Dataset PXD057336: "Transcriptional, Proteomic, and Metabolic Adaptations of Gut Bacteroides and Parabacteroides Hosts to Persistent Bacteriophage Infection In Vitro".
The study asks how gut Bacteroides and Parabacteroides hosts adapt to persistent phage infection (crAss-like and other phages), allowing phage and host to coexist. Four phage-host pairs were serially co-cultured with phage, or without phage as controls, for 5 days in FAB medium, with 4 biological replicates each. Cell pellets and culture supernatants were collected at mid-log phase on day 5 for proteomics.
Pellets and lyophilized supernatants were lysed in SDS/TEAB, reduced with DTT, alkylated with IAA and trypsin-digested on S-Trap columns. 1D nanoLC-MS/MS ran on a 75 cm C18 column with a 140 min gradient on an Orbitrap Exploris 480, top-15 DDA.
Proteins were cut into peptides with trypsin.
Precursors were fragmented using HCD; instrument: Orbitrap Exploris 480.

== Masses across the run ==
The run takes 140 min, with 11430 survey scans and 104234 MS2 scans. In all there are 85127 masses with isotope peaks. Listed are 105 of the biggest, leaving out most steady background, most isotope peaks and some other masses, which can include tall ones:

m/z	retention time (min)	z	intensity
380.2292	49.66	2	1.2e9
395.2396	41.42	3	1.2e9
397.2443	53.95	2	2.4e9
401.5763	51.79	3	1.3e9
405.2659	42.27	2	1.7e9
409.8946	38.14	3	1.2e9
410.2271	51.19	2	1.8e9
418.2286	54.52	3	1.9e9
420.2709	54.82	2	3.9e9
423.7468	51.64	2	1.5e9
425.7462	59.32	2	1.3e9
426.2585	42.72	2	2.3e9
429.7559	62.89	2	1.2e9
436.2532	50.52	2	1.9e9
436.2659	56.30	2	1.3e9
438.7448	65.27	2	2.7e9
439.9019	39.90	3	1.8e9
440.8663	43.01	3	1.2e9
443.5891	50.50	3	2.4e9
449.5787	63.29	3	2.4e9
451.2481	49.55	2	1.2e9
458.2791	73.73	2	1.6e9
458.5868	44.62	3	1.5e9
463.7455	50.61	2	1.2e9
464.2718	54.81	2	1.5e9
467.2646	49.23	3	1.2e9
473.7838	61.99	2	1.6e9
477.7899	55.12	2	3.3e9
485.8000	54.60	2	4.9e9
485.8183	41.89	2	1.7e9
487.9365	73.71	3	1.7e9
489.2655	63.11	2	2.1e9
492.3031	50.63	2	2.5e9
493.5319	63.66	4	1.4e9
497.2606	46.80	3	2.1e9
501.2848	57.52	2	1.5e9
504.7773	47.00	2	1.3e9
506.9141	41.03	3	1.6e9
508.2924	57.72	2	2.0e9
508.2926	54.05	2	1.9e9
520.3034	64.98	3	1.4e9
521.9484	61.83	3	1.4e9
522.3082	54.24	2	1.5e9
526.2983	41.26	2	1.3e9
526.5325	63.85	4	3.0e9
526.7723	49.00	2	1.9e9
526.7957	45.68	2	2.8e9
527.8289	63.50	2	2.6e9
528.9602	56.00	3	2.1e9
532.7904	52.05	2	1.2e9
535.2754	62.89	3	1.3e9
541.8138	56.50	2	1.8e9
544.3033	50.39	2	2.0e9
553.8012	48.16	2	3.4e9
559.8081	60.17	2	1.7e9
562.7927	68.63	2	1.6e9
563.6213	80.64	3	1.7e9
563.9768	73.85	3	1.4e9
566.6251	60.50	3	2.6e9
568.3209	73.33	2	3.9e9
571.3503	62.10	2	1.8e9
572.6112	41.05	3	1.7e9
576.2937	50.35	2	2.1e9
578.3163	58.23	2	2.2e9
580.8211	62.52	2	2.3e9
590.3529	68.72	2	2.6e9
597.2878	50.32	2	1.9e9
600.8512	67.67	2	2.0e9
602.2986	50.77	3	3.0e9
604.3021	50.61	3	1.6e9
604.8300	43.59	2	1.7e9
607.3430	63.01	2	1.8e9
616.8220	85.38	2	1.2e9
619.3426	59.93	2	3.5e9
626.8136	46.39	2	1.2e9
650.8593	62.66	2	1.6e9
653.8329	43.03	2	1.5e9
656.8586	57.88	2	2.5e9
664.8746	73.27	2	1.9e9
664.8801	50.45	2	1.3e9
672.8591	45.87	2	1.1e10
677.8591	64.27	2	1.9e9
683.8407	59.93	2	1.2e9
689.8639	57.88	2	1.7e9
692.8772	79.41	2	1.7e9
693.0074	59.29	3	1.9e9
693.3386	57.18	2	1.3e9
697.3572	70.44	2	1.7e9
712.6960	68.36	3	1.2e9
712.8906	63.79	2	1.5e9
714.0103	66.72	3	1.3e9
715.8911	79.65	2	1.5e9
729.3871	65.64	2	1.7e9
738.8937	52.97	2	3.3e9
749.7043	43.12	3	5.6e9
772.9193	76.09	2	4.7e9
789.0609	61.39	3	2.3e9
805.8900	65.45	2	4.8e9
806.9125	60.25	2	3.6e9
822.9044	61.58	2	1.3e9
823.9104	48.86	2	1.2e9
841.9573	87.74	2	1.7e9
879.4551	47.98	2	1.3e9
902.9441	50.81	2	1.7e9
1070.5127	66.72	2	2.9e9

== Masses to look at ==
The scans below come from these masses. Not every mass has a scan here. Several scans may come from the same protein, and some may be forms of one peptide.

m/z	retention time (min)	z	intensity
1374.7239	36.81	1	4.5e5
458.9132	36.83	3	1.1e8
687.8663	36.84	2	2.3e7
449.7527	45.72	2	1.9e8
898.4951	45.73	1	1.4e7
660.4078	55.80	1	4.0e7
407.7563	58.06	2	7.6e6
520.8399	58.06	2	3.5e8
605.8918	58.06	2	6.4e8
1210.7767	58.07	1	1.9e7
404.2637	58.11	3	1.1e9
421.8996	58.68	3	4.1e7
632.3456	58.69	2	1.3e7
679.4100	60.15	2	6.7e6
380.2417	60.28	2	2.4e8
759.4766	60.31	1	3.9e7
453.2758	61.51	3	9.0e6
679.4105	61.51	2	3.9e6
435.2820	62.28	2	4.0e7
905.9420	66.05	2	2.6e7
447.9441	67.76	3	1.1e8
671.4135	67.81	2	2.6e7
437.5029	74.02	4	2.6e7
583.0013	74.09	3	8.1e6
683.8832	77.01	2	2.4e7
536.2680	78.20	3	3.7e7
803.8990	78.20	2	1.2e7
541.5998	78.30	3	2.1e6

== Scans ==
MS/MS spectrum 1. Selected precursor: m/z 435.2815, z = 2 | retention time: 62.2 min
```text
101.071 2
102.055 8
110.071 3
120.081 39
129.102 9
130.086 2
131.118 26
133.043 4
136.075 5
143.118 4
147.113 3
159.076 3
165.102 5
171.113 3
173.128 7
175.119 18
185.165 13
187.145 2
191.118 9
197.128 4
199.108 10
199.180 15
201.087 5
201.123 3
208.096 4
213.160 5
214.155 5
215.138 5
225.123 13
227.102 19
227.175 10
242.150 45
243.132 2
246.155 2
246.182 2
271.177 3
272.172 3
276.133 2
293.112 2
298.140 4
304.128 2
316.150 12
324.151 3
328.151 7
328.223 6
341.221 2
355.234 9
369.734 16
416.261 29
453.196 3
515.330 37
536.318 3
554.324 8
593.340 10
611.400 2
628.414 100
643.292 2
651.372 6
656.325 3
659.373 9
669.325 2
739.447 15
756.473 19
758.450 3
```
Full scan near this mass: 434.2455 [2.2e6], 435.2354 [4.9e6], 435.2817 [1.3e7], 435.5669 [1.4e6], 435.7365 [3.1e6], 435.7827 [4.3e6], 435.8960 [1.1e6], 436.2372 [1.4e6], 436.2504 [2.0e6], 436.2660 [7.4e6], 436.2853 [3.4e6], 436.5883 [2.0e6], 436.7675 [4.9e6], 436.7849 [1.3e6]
Fragment matches: y1 = 175.12, y4 = 416.26, y5 = 515.33, y6 = 628.41, y7 = 756.47, b2 = 242.15, b3 = 355.23, y2-NH3 = 271.18, y7-NH3 = 739.45, b2-NH3 = 225.12, a2 = 214.16, internal-LV-CO = 185.17, internal-LV = 213.16, internal-QLV = 341.22, imm Q = 101.07
What it could be:
1. IQLVGALR [high]
Protein: Beta sliding clamp (dnaN, A0A3E4I5F8, Bacteroides intestinalis)
Likely co-fragmented peptide: LITPEPEA, 2+, precursor 435.23. Ions: b2 = 227.18, y3 = 316.15, b3 = 328.22, y6 = 643.29, b6 = 651.37

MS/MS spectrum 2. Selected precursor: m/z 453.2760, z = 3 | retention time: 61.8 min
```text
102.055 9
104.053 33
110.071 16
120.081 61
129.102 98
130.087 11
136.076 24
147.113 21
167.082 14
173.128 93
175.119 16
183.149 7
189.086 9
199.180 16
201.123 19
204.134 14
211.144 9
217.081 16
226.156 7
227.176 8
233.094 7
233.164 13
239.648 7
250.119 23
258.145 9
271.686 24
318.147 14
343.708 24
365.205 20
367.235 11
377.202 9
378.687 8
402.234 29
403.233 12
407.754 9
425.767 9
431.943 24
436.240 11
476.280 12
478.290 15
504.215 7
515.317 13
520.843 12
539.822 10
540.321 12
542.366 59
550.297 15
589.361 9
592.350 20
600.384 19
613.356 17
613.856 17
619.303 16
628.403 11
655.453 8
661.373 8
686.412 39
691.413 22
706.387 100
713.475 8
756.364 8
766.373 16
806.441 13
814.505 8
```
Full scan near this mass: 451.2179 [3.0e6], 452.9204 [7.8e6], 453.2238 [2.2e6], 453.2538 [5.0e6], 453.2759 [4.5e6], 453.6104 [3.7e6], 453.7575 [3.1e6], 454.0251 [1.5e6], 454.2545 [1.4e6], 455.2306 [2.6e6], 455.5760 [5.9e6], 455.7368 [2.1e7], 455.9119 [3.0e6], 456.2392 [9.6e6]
Fragment matches: y1 = 147.11, y3 = 377.20, y4 = 476.28, y5 = 589.36, y6 = 686.41, y6^2 = 343.71, y7 = 814.51, y7^2 = 407.75, y9^2 = 520.84, b3 = 318.15, y1-H2O = 129.10, y1-NH3 = 130.09, y2-H2O = 258.15, b4-CH4SO = 367.24, parent-CH4SO^3 = 431.94, imm E = 102.06, imm M = 104.05
What it could be:
1. M[Oxidation]GIIIKPLVTEK [fairly high]
2. M[Oxidation]GIIIKPIVTEK [very low]
I/L variants: identical fragment masses.
Protein: Large ribosomal subunit protein uL23 (rplW, A0A139L2V9, Bacteroides intestinalis)

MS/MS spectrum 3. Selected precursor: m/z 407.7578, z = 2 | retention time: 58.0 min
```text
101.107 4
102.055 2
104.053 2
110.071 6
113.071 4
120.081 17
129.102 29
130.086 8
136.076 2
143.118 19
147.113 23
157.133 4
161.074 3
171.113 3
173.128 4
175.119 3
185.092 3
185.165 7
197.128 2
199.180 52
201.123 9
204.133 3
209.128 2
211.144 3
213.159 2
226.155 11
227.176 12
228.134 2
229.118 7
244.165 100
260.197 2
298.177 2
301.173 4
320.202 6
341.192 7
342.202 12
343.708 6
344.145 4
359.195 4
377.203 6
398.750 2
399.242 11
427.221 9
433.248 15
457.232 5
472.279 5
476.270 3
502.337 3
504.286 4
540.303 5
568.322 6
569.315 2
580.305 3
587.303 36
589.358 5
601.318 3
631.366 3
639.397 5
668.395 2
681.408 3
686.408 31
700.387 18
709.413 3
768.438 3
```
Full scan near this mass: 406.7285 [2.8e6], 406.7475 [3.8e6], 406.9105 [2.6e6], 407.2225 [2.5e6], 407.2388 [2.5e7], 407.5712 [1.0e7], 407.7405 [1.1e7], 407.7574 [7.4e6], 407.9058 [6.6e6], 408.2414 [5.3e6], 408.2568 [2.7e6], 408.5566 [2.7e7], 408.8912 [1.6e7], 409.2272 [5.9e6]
Fragment matches: y1 = 147.11, y3 = 377.20, y4 = 476.27, y5 = 589.36, y6 = 686.41, y6^2 = 343.71, b2 = 226.16, b6 = 668.40, y1-H2O = 129.10, y1-NH3 = 130.09, y3-H2O = 359.20, b2-NH3 = 209.13, b4-NH3^2 = 211.14, a1 = 101.11, parent-H2O^2 = 398.75, parent-NH3^2 = 399.24, internal-PLVTE = 540.30, imm E = 102.06
What it could be:
1. KPLVTEK [low]
2. KPIVTEK [low]
I/L variants: identical fragment masses.
Protein: Large ribosomal subunit protein uL23 (rplW, A0A139L2V9, Bacteroides intestinalis)

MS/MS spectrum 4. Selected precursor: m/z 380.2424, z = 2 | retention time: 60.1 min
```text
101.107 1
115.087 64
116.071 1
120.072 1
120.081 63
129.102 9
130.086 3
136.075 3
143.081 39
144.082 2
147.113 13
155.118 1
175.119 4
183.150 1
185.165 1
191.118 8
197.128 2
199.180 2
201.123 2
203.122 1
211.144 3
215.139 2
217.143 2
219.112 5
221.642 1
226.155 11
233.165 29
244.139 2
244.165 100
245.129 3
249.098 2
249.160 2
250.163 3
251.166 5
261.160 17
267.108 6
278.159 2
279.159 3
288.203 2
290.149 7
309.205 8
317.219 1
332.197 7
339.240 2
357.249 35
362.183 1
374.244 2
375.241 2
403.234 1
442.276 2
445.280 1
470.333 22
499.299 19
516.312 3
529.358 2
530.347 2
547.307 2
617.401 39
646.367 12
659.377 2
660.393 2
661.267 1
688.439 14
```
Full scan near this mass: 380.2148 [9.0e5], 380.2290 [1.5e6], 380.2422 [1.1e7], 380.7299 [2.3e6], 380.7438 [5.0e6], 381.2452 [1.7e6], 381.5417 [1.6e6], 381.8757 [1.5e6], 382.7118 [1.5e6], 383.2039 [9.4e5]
Fragment matches: y1 = 147.11, y2 = 244.17, y3 = 357.25, y4 = 470.33, y5 = 617.40, y5^2 = 309.21, y6 = 688.44, b2 = 143.08, b3 = 290.15, b4 = 403.23, y1-H2O = 129.10, y1-NH3 = 130.09, y2-H2O = 226.16, y3-H2O = 339.24, a2 = 115.09, a4 = 375.24, internal-LP-CO = 183.15, internal-AF-CO = 191.12, internal-LP = 211.14, internal-AF = 219.11, internal-FI-CO = 233.17, internal-FI = 261.16, internal-AFI = 332.20, internal-FIL = 374.24, internal-AFIL = 445.28, imm K = 101.11, imm F = 120.08
What it could be:
1. AAFILPK [high]
Protein: Beta sliding clamp (dnaN, A0A3E4I5F8, Bacteroides intestinalis)

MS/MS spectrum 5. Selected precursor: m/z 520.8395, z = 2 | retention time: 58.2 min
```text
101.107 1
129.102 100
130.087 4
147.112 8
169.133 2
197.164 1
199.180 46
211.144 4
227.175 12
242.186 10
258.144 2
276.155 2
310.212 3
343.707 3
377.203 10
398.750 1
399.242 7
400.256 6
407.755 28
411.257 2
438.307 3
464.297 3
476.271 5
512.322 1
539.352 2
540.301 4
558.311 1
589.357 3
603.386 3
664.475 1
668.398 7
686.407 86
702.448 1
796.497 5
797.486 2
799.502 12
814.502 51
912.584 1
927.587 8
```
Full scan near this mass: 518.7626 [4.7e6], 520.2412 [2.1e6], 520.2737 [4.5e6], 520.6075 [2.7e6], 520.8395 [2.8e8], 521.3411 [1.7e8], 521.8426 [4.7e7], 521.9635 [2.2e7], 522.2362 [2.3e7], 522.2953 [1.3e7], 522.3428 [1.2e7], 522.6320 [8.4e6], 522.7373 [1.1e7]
Fragment matches: y1 = 147.11, y2 = 276.16, y3 = 377.20, y4 = 476.27, y5 = 589.36, y6 = 686.41, y6^2 = 343.71, y7 = 814.50, y7^2 = 407.76, y8 = 927.59, y8^2 = 464.30, b2 = 227.18, b6 = 664.48, y1-H2O = 129.10, y1-NH3 = 130.09, y2-H2O = 258.14, y6-H2O = 668.40, y7-H2O = 796.50, y7-H2O^2 = 398.75, y7-NH3^2 = 399.24, a2 = 199.18, parent-NH3^2 = 512.32, internal-PL = 211.14, internal-IK = 242.19, internal-PLV = 310.21, internal-PLVT = 411.26, internal-KPLV = 438.31, internal-PLVTE = 540.30, imm K = 101.11
What it could be:
1. IIKPLVTEK [low]
2. IIKPIVTEK [low]
I/L variants: identical fragment masses.
Protein: Large ribosomal subunit protein uL23 (rplW, A0A139L2V9, Bacteroides intestinalis)

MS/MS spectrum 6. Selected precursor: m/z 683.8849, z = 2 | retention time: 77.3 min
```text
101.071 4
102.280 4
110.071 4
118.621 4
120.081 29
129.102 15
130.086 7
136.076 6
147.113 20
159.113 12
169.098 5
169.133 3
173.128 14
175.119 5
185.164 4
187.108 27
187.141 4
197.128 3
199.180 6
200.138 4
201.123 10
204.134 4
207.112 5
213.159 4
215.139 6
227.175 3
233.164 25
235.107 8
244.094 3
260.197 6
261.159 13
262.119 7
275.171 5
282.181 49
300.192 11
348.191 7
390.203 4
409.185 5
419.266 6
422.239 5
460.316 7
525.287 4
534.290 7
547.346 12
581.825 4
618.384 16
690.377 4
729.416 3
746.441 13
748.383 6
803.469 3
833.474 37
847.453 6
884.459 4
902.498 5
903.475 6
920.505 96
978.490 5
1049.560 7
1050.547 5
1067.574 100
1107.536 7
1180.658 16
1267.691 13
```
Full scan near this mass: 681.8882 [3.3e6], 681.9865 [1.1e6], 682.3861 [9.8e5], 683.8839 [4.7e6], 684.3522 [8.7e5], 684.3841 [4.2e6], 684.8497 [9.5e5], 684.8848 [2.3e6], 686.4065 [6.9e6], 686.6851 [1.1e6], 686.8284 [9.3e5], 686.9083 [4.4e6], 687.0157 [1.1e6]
Fragment matches: y1 = 147.11, y2 = 260.20, y4 = 460.32, y5 = 547.35, y6 = 618.38, y7 = 746.44, y8 = 833.47, y9 = 920.51, y10 = 1067.57, y11 = 1180.66, y12 = 1267.69, b2 = 187.11, b3 = 300.19, b5 = 534.29, y1-H2O = 129.10, y1-NH3 = 130.09, y7-NH3 = 729.42, y9-H2O = 902.50, y9-NH3 = 903.48, y10-H2O = 1049.56, y10-NH3 = 1050.55, y10-H2O^2 = 525.29, y11-H2O^2 = 581.83, b2-H2O = 169.10, b3-H2O = 282.18, a2 = 159.11, internal-SI-CO = 173.13, internal-LI-CO = 199.18, internal-SI = 201.12, internal-FS-CO = 207.11, internal-LI = 227.18, internal-IF-CO = 233.16, internal-FS = 235.11, internal-IF = 261.16, internal-SIF = 348.19, imm Q = 101.07, imm F = 120.08
What it could be:
1. VSIFSSQASSLIK [high]
Protein: Beta sliding clamp (dnaN, A0A3E4I5F8, Bacteroides intestinalis)

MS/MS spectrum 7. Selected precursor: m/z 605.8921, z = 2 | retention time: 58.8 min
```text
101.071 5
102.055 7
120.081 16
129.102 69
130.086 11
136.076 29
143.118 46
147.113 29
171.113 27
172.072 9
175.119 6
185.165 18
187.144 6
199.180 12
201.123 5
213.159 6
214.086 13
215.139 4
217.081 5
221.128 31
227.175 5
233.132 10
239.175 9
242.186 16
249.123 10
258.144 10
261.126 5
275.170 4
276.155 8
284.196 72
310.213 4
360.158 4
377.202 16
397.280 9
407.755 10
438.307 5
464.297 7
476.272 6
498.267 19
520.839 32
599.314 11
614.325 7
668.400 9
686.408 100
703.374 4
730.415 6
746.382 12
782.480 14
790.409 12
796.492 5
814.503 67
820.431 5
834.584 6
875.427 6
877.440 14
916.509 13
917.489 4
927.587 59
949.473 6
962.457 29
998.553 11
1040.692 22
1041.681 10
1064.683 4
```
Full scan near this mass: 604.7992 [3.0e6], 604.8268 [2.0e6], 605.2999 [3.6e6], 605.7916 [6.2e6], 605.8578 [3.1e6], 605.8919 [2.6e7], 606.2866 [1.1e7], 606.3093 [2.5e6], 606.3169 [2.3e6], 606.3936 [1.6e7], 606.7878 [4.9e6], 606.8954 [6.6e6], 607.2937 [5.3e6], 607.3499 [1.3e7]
Against scan 2, this peptide measures about 147.04 Da lighter. Recurring here: scan 2's y1, y3, y4, y6, y7, y7^2 and y9^2. Moved by the same mass: that scan's b3 to 171.11 (b2 here).
Fragment matches: y1 = 147.11, y2 = 276.16, y3 = 377.20, y4 = 476.27, y6 = 686.41, y7 = 814.50, y7^2 = 407.76, y8 = 927.59, y8^2 = 464.30, y9^2 = 520.84, b2 = 171.11, b3 = 284.20, b4 = 397.28, b8 = 834.58, y1-H2O = 129.10, y1-NH3 = 130.09, y2-H2O = 258.14, y6-H2O = 668.40, y7-H2O = 796.49, a2 = 143.12, internal-LV-CO = 185.17, internal-II-CO = 199.18, internal-VT = 201.12, internal-LV = 213.16, internal-II = 227.18, internal-IK = 242.19, internal-PLV = 310.21, internal-KPLV = 438.31, imm E = 102.06
What it could be:
1. GIIIKPLVTEK [fairly high]
2. GIIIKPIVTEK [very low]
I/L variants: identical fragment masses.
Protein: Large ribosomal subunit protein uL23 (rplW, A0A139L2V9, Bacteroides intestinalis)

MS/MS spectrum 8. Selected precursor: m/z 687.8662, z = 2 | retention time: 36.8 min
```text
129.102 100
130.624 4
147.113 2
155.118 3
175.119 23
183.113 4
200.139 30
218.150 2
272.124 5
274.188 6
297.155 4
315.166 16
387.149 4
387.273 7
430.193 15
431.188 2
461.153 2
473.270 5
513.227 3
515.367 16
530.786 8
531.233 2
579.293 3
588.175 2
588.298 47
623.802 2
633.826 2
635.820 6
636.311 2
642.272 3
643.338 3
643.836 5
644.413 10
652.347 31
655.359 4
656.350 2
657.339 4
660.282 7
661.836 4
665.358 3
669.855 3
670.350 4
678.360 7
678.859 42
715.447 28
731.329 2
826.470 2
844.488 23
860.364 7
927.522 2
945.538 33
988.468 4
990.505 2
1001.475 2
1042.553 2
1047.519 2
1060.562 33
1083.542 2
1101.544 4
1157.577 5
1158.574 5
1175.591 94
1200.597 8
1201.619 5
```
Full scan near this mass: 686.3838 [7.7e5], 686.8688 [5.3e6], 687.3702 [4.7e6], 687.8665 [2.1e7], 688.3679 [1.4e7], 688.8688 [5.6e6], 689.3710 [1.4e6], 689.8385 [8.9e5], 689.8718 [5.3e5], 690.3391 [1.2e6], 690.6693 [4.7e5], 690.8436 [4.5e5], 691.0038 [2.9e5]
Fragment matches: y1 = 175.12, y2 = 274.19, y3 = 387.27, y4 = 515.37, y5 = 644.41, y6 = 715.45, y7 = 844.49, y8 = 945.54, y8^2 = 473.27, y9 = 1060.56, y9^2 = 530.79, y10 = 1175.59, y10^2 = 588.30, y11^2 = 652.35, b2 = 200.14, b3 = 315.17, b4 = 430.19, b6 = 660.28, b8 = 860.36, b10 = 1101.54, y8-H2O = 927.52, y9-H2O = 1042.55, y10-H2O = 1157.58, y10-NH3 = 1158.57, y10-H2O^2 = 579.29, y11-H2O^2 = 643.34, y11-NH3^2 = 643.84, b2-NH3 = 183.11, b3-H2O = 297.16, b5-H2O = 513.23, b6-H2O = 642.27, b10-H2O = 1083.54, parent-H2O^2 = 678.86, internal-DDTE = 461.15
What it could be:
1. AKDDTEAEKLVR [high]
Protein: 3-methyl-2-oxobutanoate hydroxymethyltransferase (panB, A0A6N2U994, Bacteroides intestinalis)

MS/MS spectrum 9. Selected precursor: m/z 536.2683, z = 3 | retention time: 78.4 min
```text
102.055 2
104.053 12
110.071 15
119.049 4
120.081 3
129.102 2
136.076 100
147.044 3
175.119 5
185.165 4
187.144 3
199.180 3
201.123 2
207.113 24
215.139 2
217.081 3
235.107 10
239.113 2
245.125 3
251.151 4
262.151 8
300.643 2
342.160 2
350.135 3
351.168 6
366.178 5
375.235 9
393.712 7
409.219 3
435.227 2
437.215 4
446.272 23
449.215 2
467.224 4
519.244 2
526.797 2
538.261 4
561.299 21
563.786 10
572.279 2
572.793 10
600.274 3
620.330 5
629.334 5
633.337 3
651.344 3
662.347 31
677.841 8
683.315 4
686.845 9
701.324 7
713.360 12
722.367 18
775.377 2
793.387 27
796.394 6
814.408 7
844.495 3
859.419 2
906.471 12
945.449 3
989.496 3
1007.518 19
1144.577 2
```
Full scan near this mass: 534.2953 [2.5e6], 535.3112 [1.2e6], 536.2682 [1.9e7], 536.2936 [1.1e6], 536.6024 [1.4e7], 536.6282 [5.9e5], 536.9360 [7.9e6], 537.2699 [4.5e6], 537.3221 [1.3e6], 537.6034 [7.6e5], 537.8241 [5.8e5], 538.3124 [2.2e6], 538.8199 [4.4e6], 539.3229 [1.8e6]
Fragment matches: y1 = 175.12, y2 = 262.15, y3 = 375.24, y4 = 446.27, y5 = 561.30, y6 = 662.35, y7 = 793.39, y8 = 906.47, y9 = 1007.52, y10 = 1144.58, y10^2 = 572.79, y11^2 = 629.33, y12^2 = 686.85, y13^2 = 722.37, b2 = 235.11, b3 = 350.14, b5 = 600.27, b5^2 = 300.64, b6 = 701.32, b6^2 = 351.17, b7 = 814.41, b8 = 945.45, y2-NH3 = 245.13, y7-H2O = 775.38, y10-H2O^2 = 563.79, y11-H2O^2 = 620.33, y12-H2O^2 = 677.84, y13-H2O^2 = 713.36, b6-H2O = 683.32, b6-H2O^2 = 342.16, b7-H2O = 796.39, a2 = 207.11, a5 = 572.28, internal-TI-CO = 187.14, internal-IS = 201.12, internal-TI = 215.14, internal-TD = 217.08, internal-HT = 239.11, internal-LH = 251.15, internal-DLH = 366.18, internal-ADLH = 437.22, internal-DLHT = 467.22, imm M = 104.05, imm H = 110.07, imm Y = 136.08
What it could be:
1. YADLHTIMTDAISR [high]
Protein: 3-methyl-2-oxobutanoate hydroxymethyltransferase (panB, A0A6N2U994, Bacteroides intestinalis)

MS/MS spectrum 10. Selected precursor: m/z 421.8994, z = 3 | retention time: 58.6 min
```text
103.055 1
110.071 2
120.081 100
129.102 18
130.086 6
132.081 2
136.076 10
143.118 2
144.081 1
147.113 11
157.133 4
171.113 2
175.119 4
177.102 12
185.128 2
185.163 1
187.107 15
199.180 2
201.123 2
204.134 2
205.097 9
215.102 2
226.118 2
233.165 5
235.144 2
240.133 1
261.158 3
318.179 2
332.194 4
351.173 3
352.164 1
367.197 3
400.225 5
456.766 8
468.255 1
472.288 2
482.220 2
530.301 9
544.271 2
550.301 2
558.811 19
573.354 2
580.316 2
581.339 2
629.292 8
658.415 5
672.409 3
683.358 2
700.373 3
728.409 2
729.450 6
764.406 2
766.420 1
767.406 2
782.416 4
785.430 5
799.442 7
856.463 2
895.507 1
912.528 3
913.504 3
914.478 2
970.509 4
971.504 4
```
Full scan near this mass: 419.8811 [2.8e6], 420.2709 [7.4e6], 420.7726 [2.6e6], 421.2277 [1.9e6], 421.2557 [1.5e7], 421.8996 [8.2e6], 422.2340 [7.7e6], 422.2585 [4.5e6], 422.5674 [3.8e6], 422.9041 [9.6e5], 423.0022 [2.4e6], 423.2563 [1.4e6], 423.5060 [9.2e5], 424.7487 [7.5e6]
Fragment matches: y1 = 147.11, y2 = 261.16, y3 = 332.19, y5 = 544.27, y6 = 700.37, y7 = 799.44, y7^2 = 400.23, y8 = 912.53, y8^2 = 456.77, y9^2 = 530.30, y10^2 = 558.81, b2 = 205.10, b3 = 352.16, y1-H2O = 129.10, y1-NH3 = 130.09, y7-NH3 = 782.42, y8-NH3 = 895.51, y10-NH3^2 = 550.30, a2 = 177.10, internal-GFI = 318.18, internal-VRPD = 468.26, imm F = 120.08
What it could be:
1. FGFIVRPDANK [high]
Protein: Large ribosomal subunit protein uL23 (rplW, A0A139L2V9, Bacteroides intestinalis)

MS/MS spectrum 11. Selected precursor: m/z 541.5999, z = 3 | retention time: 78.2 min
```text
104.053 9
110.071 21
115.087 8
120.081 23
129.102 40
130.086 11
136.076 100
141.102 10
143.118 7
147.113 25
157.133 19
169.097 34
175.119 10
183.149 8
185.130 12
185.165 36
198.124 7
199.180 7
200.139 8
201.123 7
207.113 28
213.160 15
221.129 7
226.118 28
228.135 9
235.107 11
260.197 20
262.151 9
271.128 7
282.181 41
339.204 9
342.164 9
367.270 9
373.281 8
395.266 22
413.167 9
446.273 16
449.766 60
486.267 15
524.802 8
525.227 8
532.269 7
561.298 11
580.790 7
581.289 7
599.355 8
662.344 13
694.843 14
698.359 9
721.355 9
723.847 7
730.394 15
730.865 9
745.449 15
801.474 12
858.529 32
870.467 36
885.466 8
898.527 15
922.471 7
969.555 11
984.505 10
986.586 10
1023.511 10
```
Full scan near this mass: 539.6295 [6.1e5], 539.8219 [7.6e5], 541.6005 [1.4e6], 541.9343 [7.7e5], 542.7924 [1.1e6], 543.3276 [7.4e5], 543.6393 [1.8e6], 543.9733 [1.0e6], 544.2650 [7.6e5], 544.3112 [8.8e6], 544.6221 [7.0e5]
Compared with scan 9, the neutral mass is about 15.99 Da heavier. Recurring here: scan 9's b2, y1, y2, y4, y5 and y6. Shifted by that mass, divided by the ion's charge: that scan's y8 to 922.47, y9 to 1023.51, y10^2 to 580.79, y12^2 to 694.84.
Fragment matches: y1 = 175.12, y2 = 262.15, y4 = 446.27, y5 = 561.30, y6 = 662.34, y8 = 922.47, y9 = 1023.51, y10^2 = 580.79, y12^2 = 694.84, b2 = 235.11, y13-H2O^2 = 721.36, b6-H2O^2 = 342.16, a2 = 207.11, imm M = 104.05, imm H = 110.07, imm Y = 136.08, y10^2 isotope = 581.29
What it could be:
1. YADLHTIM[Oxidation]TDAISR [high]
Protein: 3-methyl-2-oxobutanoate hydroxymethyltransferase (panB, A0A6N2U994, Bacteroides intestinalis)

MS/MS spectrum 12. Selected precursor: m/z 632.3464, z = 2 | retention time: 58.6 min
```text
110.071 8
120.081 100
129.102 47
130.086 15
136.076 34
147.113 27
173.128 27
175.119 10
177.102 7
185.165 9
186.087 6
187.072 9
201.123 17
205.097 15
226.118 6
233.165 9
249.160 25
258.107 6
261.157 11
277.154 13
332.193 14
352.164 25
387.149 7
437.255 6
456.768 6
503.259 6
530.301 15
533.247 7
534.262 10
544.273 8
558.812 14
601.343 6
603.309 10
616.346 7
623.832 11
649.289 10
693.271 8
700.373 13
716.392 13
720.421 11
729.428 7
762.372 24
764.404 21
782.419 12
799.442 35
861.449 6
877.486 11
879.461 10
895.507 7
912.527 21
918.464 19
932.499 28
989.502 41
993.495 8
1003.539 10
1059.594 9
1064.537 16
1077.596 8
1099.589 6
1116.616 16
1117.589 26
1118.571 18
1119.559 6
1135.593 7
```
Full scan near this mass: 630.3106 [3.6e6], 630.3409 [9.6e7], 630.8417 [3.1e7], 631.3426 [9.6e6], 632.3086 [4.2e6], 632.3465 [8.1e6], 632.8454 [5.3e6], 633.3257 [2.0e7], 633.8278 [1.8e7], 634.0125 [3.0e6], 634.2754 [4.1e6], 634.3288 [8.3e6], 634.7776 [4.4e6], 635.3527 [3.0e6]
The same neutral mass as scan 10, at another charge and at about the same time. Shared peaks include scan 10's y3, y5, y6, y7, y8, y8^2, y9^2 and y10^2.
Fragment matches: y1 = 147.11, y2 = 261.16, y3 = 332.19, y5 = 544.27, y6 = 700.37, y7 = 799.44, y8 = 912.53, y8^2 = 456.77, y9 = 1059.59, y9^2 = 530.30, y10 = 1116.62, y10^2 = 558.81, b2 = 205.10, b3 = 352.16, b6 = 720.42, b8 = 932.50, b9 = 1003.54, b10 = 1117.59, y1-H2O = 129.10, y1-NH3 = 130.09, y7-NH3 = 782.42, y8-NH3 = 895.51, a2 = 177.10, parent-NH3^2 = 623.83, internal-AN = 186.09, internal-DA = 187.07, imm F = 120.08
What it could be:
1. FGFIVRPDANK [high]
Protein: Large ribosomal subunit protein uL23 (rplW, A0A139L2V9, Bacteroides intestinalis)
Likely co-fragmented peptide: YLAGVLDSNASR, 2+, precursor 633.33. Ions: y1 = 175.12, b2 = 277.15, y5 = 534.26, y6 = 649.29, y7 = 762.37, y8 = 861.45, y9 = 918.46, y10 = 989.50

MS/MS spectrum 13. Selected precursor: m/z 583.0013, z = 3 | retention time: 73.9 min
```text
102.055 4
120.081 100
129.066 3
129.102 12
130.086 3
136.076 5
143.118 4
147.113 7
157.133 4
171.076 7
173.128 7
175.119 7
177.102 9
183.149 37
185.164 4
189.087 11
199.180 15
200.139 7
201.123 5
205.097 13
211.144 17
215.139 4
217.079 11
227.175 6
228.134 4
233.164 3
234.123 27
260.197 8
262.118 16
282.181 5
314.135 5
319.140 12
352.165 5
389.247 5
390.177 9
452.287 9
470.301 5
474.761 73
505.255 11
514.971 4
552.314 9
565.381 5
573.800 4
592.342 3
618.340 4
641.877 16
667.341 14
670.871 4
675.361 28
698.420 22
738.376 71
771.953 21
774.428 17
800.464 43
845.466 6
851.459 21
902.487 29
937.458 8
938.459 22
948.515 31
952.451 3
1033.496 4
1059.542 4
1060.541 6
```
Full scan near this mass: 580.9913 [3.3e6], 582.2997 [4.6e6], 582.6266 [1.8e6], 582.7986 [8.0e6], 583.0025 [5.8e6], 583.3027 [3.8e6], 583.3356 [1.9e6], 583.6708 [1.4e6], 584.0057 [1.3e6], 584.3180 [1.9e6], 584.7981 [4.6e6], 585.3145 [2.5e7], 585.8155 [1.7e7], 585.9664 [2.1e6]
Against scan 12, the neutral mass is about 483.30 Da heavier. Shared peaks include that scan's b2, b3 and y1. Shifted by that mass, divided by the ion's charge: that scan's y8^2 to 698.42 (y12^2 here), y9^2 to 771.95 (y13^2 here), y10^2 to 800.46 (y14^2 here).
Fragment matches: y1 = 147.11, y2 = 260.20, y10^2 = 592.34, y11^2 = 641.88, y12^2 = 698.42, y13^2 = 771.95, y13^3 = 514.97, y14^2 = 800.46, b2 = 205.10, b3 = 352.17, y1-H2O = 129.10, y1-NH3 = 130.09, b12-H2O^2 = 670.87, a2 = 177.10, imm E = 102.06, imm F = 120.08
What it could be:
1. FGFIVRPDANKLEIK [high]
Protein: Large ribosomal subunit protein uL23 (rplW, A0A139L2V9, Bacteroides intestinalis)
Likely co-fragmented peptide: NFGAVGIGLC[Carbamidomethyl]R, 2+, precursor 582.30. Ions: y1 = 175.12, b2 = 262.12, b3 = 319.14, b4 = 390.18, y4 = 505.26, y5 = 618.34, y6 = 675.36, y7 = 774.43, y8 = 845.47, y9 = 902.49

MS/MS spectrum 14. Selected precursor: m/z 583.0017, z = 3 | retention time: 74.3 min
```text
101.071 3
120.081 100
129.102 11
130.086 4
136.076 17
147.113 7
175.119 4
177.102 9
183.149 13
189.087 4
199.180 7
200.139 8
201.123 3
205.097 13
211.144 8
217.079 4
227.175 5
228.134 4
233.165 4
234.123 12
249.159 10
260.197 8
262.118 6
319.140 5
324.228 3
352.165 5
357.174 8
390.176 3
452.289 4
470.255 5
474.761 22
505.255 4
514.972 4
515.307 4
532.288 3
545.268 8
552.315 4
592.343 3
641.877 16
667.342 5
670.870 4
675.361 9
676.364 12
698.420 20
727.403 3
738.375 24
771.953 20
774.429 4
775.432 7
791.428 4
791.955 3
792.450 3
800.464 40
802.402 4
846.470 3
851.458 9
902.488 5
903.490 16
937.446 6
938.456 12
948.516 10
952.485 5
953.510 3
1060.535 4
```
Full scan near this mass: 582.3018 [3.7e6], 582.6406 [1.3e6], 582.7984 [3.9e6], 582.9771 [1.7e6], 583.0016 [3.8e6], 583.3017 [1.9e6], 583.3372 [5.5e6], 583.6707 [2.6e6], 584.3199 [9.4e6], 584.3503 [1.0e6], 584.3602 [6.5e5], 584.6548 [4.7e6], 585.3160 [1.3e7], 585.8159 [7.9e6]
Same precursor as scan 13 and at about the same time. Recurring here: that scan's y1, y2, y10^2, y11^2, y12^2, y13^2, y13^3 and y14^2.
Fragment matches: y1 = 147.11, y2 = 260.20, y10^2 = 592.34, y11^2 = 641.88, y12^2 = 698.42, y13^2 = 771.95, y13^3 = 514.97, y14^2 = 800.46, b2 = 205.10, b3 = 352.17, y1-H2O = 129.10, y1-NH3 = 130.09, b12-H2O^2 = 670.87, a2 = 177.10, imm F = 120.08, y13^3 isotope = 515.31
What it could be:
1. FGFIVRPDANKLEIK [high]
Protein: Large ribosomal subunit protein uL23 (rplW, A0A139L2V9, Bacteroides intestinalis)
Likely co-fragmented peptide: NFGAVGIGLC[Carbamidomethyl]R, 2+, precursor 582.30. Ions: y1 = 175.12, b2 = 262.12, b3 = 319.14, b4 = 390.18, y4 = 505.26, y6 = 675.36, y7 = 774.43, y9 = 902.49

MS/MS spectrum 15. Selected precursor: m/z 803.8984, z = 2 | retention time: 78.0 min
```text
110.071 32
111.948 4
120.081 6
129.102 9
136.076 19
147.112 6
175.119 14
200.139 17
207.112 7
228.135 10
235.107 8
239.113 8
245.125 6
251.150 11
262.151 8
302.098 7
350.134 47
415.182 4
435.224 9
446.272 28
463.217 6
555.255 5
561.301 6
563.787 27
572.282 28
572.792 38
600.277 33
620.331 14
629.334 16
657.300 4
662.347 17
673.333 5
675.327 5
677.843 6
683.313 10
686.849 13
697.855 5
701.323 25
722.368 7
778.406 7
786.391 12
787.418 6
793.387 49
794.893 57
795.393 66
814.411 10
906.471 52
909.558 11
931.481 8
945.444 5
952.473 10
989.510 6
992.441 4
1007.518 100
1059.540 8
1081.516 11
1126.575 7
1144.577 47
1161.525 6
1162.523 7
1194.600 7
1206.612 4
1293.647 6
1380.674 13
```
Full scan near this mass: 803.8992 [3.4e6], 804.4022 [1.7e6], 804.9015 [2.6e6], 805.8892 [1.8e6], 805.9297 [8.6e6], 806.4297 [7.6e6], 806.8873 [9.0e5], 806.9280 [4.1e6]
Same neutral mass as scan 9, in a different charge state and at about the same time. Recurring here: scan 9's y7, y8, y9, y10, y10^2, y11^2, y12^2 and y13^2.
Fragment matches: y1 = 175.12, y2 = 262.15, y4 = 446.27, y5 = 561.30, y6 = 662.35, y7 = 793.39, y8 = 906.47, y9 = 1007.52, y10 = 1144.58, y10^2 = 572.79, y11^2 = 629.33, y12^2 = 686.85, y13^2 = 722.37, b2 = 235.11, b3 = 350.13, b4 = 463.22, b5 = 600.28, b6 = 701.32, b7 = 814.41, b8 = 945.44, b10 = 1161.53, b12^2 = 673.33, y2-NH3 = 245.13, y9-H2O = 989.51, y10-H2O = 1126.58, y10-H2O^2 = 563.79, y11-H2O^2 = 620.33, y12-H2O^2 = 677.84, b6-H2O = 683.31, a2 = 207.11, a4 = 435.22, a5 = 572.28, parent-H2O^2 = 794.89, internal-HT = 239.11, internal-LH = 251.15, imm H = 110.07, imm Y = 136.08, parent-H2O^2 isotope = 795.39, b10 isotope = 1162.52
What it could be:
1. YADLHTIMTDAISR [high]
Protein: 3-methyl-2-oxobutanoate hydroxymethyltransferase (panB, A0A6N2U994, Bacteroides intestinalis)

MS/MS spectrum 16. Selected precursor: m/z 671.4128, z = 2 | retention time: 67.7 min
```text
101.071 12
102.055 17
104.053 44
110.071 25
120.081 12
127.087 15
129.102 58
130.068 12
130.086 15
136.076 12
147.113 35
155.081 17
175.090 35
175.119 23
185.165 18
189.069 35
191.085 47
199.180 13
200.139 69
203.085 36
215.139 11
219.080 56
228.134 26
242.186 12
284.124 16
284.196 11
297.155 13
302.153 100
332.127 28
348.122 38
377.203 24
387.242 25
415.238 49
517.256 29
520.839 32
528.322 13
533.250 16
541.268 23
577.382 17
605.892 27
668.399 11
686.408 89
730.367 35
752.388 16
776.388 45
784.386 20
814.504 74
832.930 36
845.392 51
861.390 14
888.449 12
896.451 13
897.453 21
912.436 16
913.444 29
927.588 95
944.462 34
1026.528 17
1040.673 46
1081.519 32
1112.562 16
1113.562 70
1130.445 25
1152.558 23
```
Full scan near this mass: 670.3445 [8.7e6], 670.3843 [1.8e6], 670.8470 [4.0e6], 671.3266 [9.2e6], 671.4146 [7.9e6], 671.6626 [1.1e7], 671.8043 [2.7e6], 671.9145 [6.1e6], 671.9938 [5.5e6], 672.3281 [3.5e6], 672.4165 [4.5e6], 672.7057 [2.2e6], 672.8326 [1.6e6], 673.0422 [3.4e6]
Against scan 2, this peptide measures about 16.00 Da lighter. Shared peaks include that scan's y1, y3, y6, y7 and y9^2. Shifted by that mass: scan 2's b3 to 302.15.
Fragment matches: y1 = 147.11, y3 = 377.20, y6 = 686.41, y7 = 814.50, y8 = 927.59, y9 = 1040.67, y9^2 = 520.84, y10^2 = 577.38, y11^2 = 605.89, b2 = 189.07, b3 = 302.15, b4 = 415.24, b5 = 528.32, y1-H2O = 129.10, y1-NH3 = 130.09, y6-H2O = 668.40, a4 = 387.24, internal-GII = 284.20, imm E = 102.06, imm M = 104.05
What it could be:
1. MGIIIKPLVTEK [fairly high]
2. MGIIIKPIVTEK [very low]
I/L variants: identical fragment masses.
Protein: Large ribosomal subunit protein uL23 (rplW, A0A139L2V9, Bacteroides intestinalis)
Likely co-fragmented peptide: M[Oxidation]AELGTQLAHVDGGVPNMR, 3+, precursor 671.33. Ions: y1 = 175.12, b2 = 219.08, b3 = 348.12, y4 = 517.26, y7 = 730.37, y8 = 845.39, y9 = 944.46, y10 = 1081.52, y11 = 1152.56

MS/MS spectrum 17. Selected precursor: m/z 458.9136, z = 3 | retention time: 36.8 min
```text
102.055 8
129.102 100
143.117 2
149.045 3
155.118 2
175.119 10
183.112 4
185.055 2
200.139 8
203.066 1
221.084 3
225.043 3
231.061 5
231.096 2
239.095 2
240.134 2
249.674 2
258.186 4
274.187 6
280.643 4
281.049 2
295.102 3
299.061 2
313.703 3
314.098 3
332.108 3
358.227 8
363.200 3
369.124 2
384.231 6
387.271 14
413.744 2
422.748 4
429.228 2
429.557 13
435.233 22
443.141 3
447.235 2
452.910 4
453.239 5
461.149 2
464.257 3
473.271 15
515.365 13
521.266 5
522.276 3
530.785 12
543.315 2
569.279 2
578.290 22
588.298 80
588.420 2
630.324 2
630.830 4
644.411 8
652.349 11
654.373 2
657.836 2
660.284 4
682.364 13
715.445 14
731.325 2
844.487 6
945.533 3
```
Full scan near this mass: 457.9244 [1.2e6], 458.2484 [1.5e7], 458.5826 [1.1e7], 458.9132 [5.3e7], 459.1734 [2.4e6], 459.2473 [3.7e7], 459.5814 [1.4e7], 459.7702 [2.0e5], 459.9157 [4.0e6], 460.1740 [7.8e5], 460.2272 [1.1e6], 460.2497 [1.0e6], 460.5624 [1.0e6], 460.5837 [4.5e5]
Same neutral mass as scan 8, at another charge and at about the same time. Recurring here: that scan's y5, y6, y7, y8, y8^2, y9^2, y10^2 and y11^2.
Fragment matches: y1 = 175.12, y2 = 274.19, y3 = 387.27, y4 = 515.37, y4^2 = 258.19, y5 = 644.41, y6 = 715.45, y6^2 = 358.23, y7 = 844.49, y7^2 = 422.75, y8 = 945.53, y8^2 = 473.27, y9^2 = 530.79, y10^2 = 588.30, y11^2 = 652.35, y11^3 = 435.23, b2 = 200.14, b6 = 660.28, b7 = 731.33, y4-NH3^2 = 249.67, y5-H2O^2 = 313.70, y7-H2O^2 = 413.74, y9-NH3^2 = 522.28, b2-NH3 = 183.11, parent-H2O^3 = 452.91, parent-NH3^3 = 453.24, internal-DD-CO = 203.07, internal-DD = 231.06, internal-TE = 231.10, internal-DDT-H2O = 314.10, internal-DDT = 332.11, internal-DDTE = 461.15, imm E = 102.06
What it could be:
1. AKDDTEAEKLVR [high]
Protein: 3-methyl-2-oxobutanoate hydroxymethyltransferase (panB, A0A6N2U994, Bacteroides intestinalis)
Likely co-fragmented peptide: IGRGPGSGLGGTSTR, 3+, precursor 458.25. Ions: y3 = 363.20, y5 = 521.27, y6 = 578.29, b8 = 682.36

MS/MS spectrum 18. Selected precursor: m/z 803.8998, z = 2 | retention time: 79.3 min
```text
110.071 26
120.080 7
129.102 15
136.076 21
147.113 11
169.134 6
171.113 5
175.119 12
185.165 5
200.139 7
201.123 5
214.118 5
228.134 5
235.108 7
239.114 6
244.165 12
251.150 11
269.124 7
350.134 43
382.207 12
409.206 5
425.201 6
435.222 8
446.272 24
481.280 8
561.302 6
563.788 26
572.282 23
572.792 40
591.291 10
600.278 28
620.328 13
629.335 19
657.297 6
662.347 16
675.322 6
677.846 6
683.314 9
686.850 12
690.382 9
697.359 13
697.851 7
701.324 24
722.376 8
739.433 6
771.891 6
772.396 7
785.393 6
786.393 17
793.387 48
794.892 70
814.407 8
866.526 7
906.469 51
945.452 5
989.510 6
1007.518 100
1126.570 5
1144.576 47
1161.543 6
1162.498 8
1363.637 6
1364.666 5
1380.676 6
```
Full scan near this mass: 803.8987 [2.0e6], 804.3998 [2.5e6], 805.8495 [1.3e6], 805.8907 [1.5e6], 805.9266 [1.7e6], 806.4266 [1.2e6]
The same neutral mass as scan 9, in a different charge state. Recurring here: that scan's y6, y7, y8, y9, y10, y10^2, y11^2 and y12^2.
Fragment matches: y1 = 175.12, y4 = 446.27, y5 = 561.30, y6 = 662.35, y7 = 793.39, y8 = 906.47, y9 = 1007.52, y10 = 1144.58, y10^2 = 572.79, y11^2 = 629.34, y12^2 = 686.85, b2 = 235.11, b3 = 350.13, b5 = 600.28, b6 = 701.32, b7 = 814.41, b8 = 945.45, y9-H2O = 989.51, y10-H2O = 1126.57, y10-H2O^2 = 563.79, y11-H2O^2 = 620.33, y12-H2O^2 = 677.85, b6-H2O = 683.31, a5 = 572.28, parent-H2O^2 = 794.89, internal-IS = 201.12, internal-HT = 239.11, internal-LH = 251.15, imm H = 110.07, imm Y = 136.08
What it could be:
1. YADLHTIMTDAISR [high]
Protein: 3-methyl-2-oxobutanoate hydroxymethyltransferase (panB, A0A6N2U994, Bacteroides intestinalis)

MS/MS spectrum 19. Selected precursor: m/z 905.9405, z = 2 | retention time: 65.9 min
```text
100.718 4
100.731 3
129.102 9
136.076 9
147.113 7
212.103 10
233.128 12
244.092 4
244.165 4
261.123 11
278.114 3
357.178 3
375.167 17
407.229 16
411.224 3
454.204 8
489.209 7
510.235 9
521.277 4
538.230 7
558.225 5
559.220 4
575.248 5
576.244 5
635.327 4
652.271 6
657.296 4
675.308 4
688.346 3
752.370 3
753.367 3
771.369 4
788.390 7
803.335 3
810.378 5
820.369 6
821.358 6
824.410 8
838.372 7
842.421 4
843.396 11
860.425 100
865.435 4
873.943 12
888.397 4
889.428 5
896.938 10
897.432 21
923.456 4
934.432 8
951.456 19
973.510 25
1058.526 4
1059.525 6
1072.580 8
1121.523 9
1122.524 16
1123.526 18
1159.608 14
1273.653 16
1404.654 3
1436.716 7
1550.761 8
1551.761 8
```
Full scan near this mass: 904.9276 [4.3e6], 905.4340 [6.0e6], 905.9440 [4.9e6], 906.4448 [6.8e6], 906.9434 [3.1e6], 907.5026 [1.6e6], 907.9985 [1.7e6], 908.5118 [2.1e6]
Fragment matches: y1 = 147.11, y3 = 407.23, y4 = 521.28, y7 = 860.43, y8 = 973.51, y9 = 1072.58, y10 = 1159.61, y11 = 1273.65, y12 = 1436.72, y13 = 1550.76, y14^2 = 824.41, b2 = 261.12, b3 = 375.17, b4 = 538.23, b5 = 652.27, b7 = 838.37, b8 = 951.46, b12 = 1404.65, y1-H2O = 129.10, y7-NH3 = 843.40, b7-H2O = 820.37, b8-NH3 = 934.43, a2 = 233.13, a4 = 510.24, a7 = 810.38, a8 = 923.46, parent-H2O^2 = 896.94, parent-NH3^2 = 897.43, internal-PN = 212.10, internal-NY = 278.11, internal-PQNN = 454.20, internal-PNYN = 489.21, internal-PNYNS = 576.24, internal-PNYNSV = 675.31, imm Y = 136.08, y13 isotope = 1551.76
What it could be:
1. YPNYNSVIPQNNPYK [high]
Protein: Beta sliding clamp (dnaN, A0A3E4I5F8, Bacteroides intestinalis)

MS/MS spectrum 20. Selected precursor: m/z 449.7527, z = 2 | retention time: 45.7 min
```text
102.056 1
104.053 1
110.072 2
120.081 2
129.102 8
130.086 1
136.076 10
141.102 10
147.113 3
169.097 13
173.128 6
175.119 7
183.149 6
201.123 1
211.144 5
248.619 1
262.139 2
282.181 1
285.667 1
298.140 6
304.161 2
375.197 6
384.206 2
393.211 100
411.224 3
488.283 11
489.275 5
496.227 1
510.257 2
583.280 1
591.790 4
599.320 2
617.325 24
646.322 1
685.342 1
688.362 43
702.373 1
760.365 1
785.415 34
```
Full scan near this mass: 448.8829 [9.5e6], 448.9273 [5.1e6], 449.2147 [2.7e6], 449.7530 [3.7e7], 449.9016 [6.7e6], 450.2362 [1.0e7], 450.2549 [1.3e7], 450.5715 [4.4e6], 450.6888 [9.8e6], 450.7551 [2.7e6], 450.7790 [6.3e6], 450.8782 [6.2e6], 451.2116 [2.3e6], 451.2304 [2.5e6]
Fragment matches: y1 = 175.12, y2 = 304.16, y3 = 375.20, y4 = 488.28, y5 = 617.33, y6 = 688.36, y7 = 785.42, y7^2 = 393.21, b2 = 211.14, b3 = 282.18, b4 = 411.22, y5-H2O = 599.32, y7-H2O^2 = 384.21, a2 = 183.15, internal-PA-CO = 141.10, internal-PA = 169.10, internal-PAE = 298.14, imm E = 102.06
What it could be:
1. IPAELAER [high]
Protein: 3-methyl-2-oxobutanoate hydroxymethyltransferase (panB, A0A6N2U994, Bacteroides intestinalis)

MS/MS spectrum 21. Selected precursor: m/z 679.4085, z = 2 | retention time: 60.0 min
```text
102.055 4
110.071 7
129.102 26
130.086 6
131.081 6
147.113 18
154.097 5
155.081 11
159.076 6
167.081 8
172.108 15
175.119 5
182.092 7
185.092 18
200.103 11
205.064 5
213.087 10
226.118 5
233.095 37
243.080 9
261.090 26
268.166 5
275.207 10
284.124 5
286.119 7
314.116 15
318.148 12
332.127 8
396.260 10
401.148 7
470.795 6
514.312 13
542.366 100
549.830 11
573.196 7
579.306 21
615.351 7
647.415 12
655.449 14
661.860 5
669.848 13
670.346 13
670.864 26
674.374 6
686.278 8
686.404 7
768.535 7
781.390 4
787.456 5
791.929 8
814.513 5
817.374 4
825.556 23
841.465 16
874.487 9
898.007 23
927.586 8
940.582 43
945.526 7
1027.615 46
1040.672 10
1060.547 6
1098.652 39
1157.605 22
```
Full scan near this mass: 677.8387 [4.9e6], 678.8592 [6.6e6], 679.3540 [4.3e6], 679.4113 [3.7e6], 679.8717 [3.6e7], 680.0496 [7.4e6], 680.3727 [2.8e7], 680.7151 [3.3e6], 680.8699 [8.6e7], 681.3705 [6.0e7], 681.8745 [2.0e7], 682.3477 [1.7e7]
Same neutral mass as scan 2, at another charge, but 2 min earlier. The peaks in common include scan 2's b3, y1 and y6.
Fragment matches: y1 = 147.11, y6 = 686.40, y8 = 927.59, y9 = 1040.67, b2 = 205.06, b3 = 318.15, y1-H2O = 129.10, y1-NH3 = 130.09, parent-CH4SO^2 = 647.42, imm E = 102.06
What it could be:
1. M[Oxidation]GIIIKPLVTEK [medium]
2. M[Oxidation]GIIIKPIVTEK [very low]
I/L variants: identical fragment masses.
Protein: Large ribosomal subunit protein uL23 (rplW, A0A139L2V9, Bacteroides intestinalis)
Likely co-fragmented peptide: QAPDASLEEAVVK, 2+, precursor 678.85. Ions: b2 = 200.10, y6 = 674.37, y7 = 787.46, y8 = 874.49, y9 = 945.53, y10 = 1060.55, y11 = 1157.61

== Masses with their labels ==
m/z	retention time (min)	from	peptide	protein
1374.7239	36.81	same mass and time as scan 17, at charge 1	AKDDTEAEKLVR	panB
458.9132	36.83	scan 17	AKDDTEAEKLVR	panB
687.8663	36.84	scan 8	AKDDTEAEKLVR	panB
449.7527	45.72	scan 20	IPAELAER	panB
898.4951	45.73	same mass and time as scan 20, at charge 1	IPAELAER	panB
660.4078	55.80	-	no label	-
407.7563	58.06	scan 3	KPLVTEK (I or L uncertain)	rplW
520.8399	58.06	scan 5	IIKPLVTEK (I or L uncertain)	rplW
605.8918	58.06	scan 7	GIIIKPLVTEK	rplW
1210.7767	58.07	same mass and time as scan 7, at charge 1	GIIIKPLVTEK	rplW
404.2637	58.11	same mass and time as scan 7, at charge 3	GIIIKPLVTEK	rplW
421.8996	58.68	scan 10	FGFIVRPDANK	rplW
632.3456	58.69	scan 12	FGFIVRPDANK	rplW
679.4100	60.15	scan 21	M[Oxidation]GIIIKPLVTEK (I or L uncertain)	rplW
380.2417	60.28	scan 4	AAFILPK	dnaN
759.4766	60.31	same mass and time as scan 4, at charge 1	AAFILPK	dnaN
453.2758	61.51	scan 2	M[Oxidation]GIIIKPLVTEK	rplW
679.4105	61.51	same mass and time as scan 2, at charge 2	M[Oxidation]GIIIKPLVTEK	rplW
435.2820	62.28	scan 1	IQLVGALR	dnaN
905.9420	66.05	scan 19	YPNYNSVIPQNNPYK	dnaN
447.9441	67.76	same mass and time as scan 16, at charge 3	MGIIIKPLVTEK	rplW
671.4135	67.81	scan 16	MGIIIKPLVTEK	rplW
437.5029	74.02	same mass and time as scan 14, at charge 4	FGFIVRPDANKLEIK	rplW
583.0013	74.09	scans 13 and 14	FGFIVRPDANKLEIK	rplW
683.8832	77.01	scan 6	VSIFSSQASSLIK	dnaN
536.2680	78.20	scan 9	YADLHTIMTDAISR	panB
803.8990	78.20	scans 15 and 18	YADLHTIMTDAISR	panB
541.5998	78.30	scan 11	YADLHTIM[Oxidation]TDAISR	panB

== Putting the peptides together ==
- Scans 1, 4, 6 and 19: 4 peptides of Beta sliding clamp (dnaN, A0A3E4I5F8, Bacteroides intestinalis). These scans cover residues 193-199, 243-257, 263-270 and 272-284 of its 374 residues.
- Scans 2, 3, 5, 7, 10, 12, 13, 14, 16 and 21: 6 peptides of Large ribosomal subunit protein uL23 (rplW, A0A139L2V9, Bacteroides intestinalis). These scans cover residues 1-12 and 24-38 of its 97 residues.
- Scans 8, 9, 11, 15, 17, 18 and 20: 3 peptides of 3-methyl-2-oxobutanoate hydroxymethyltransferase (panB, A0A6N2U994, Bacteroides intestinalis). These scans cover residues 164-175, 193-200 and 243-256 of its 273 residues.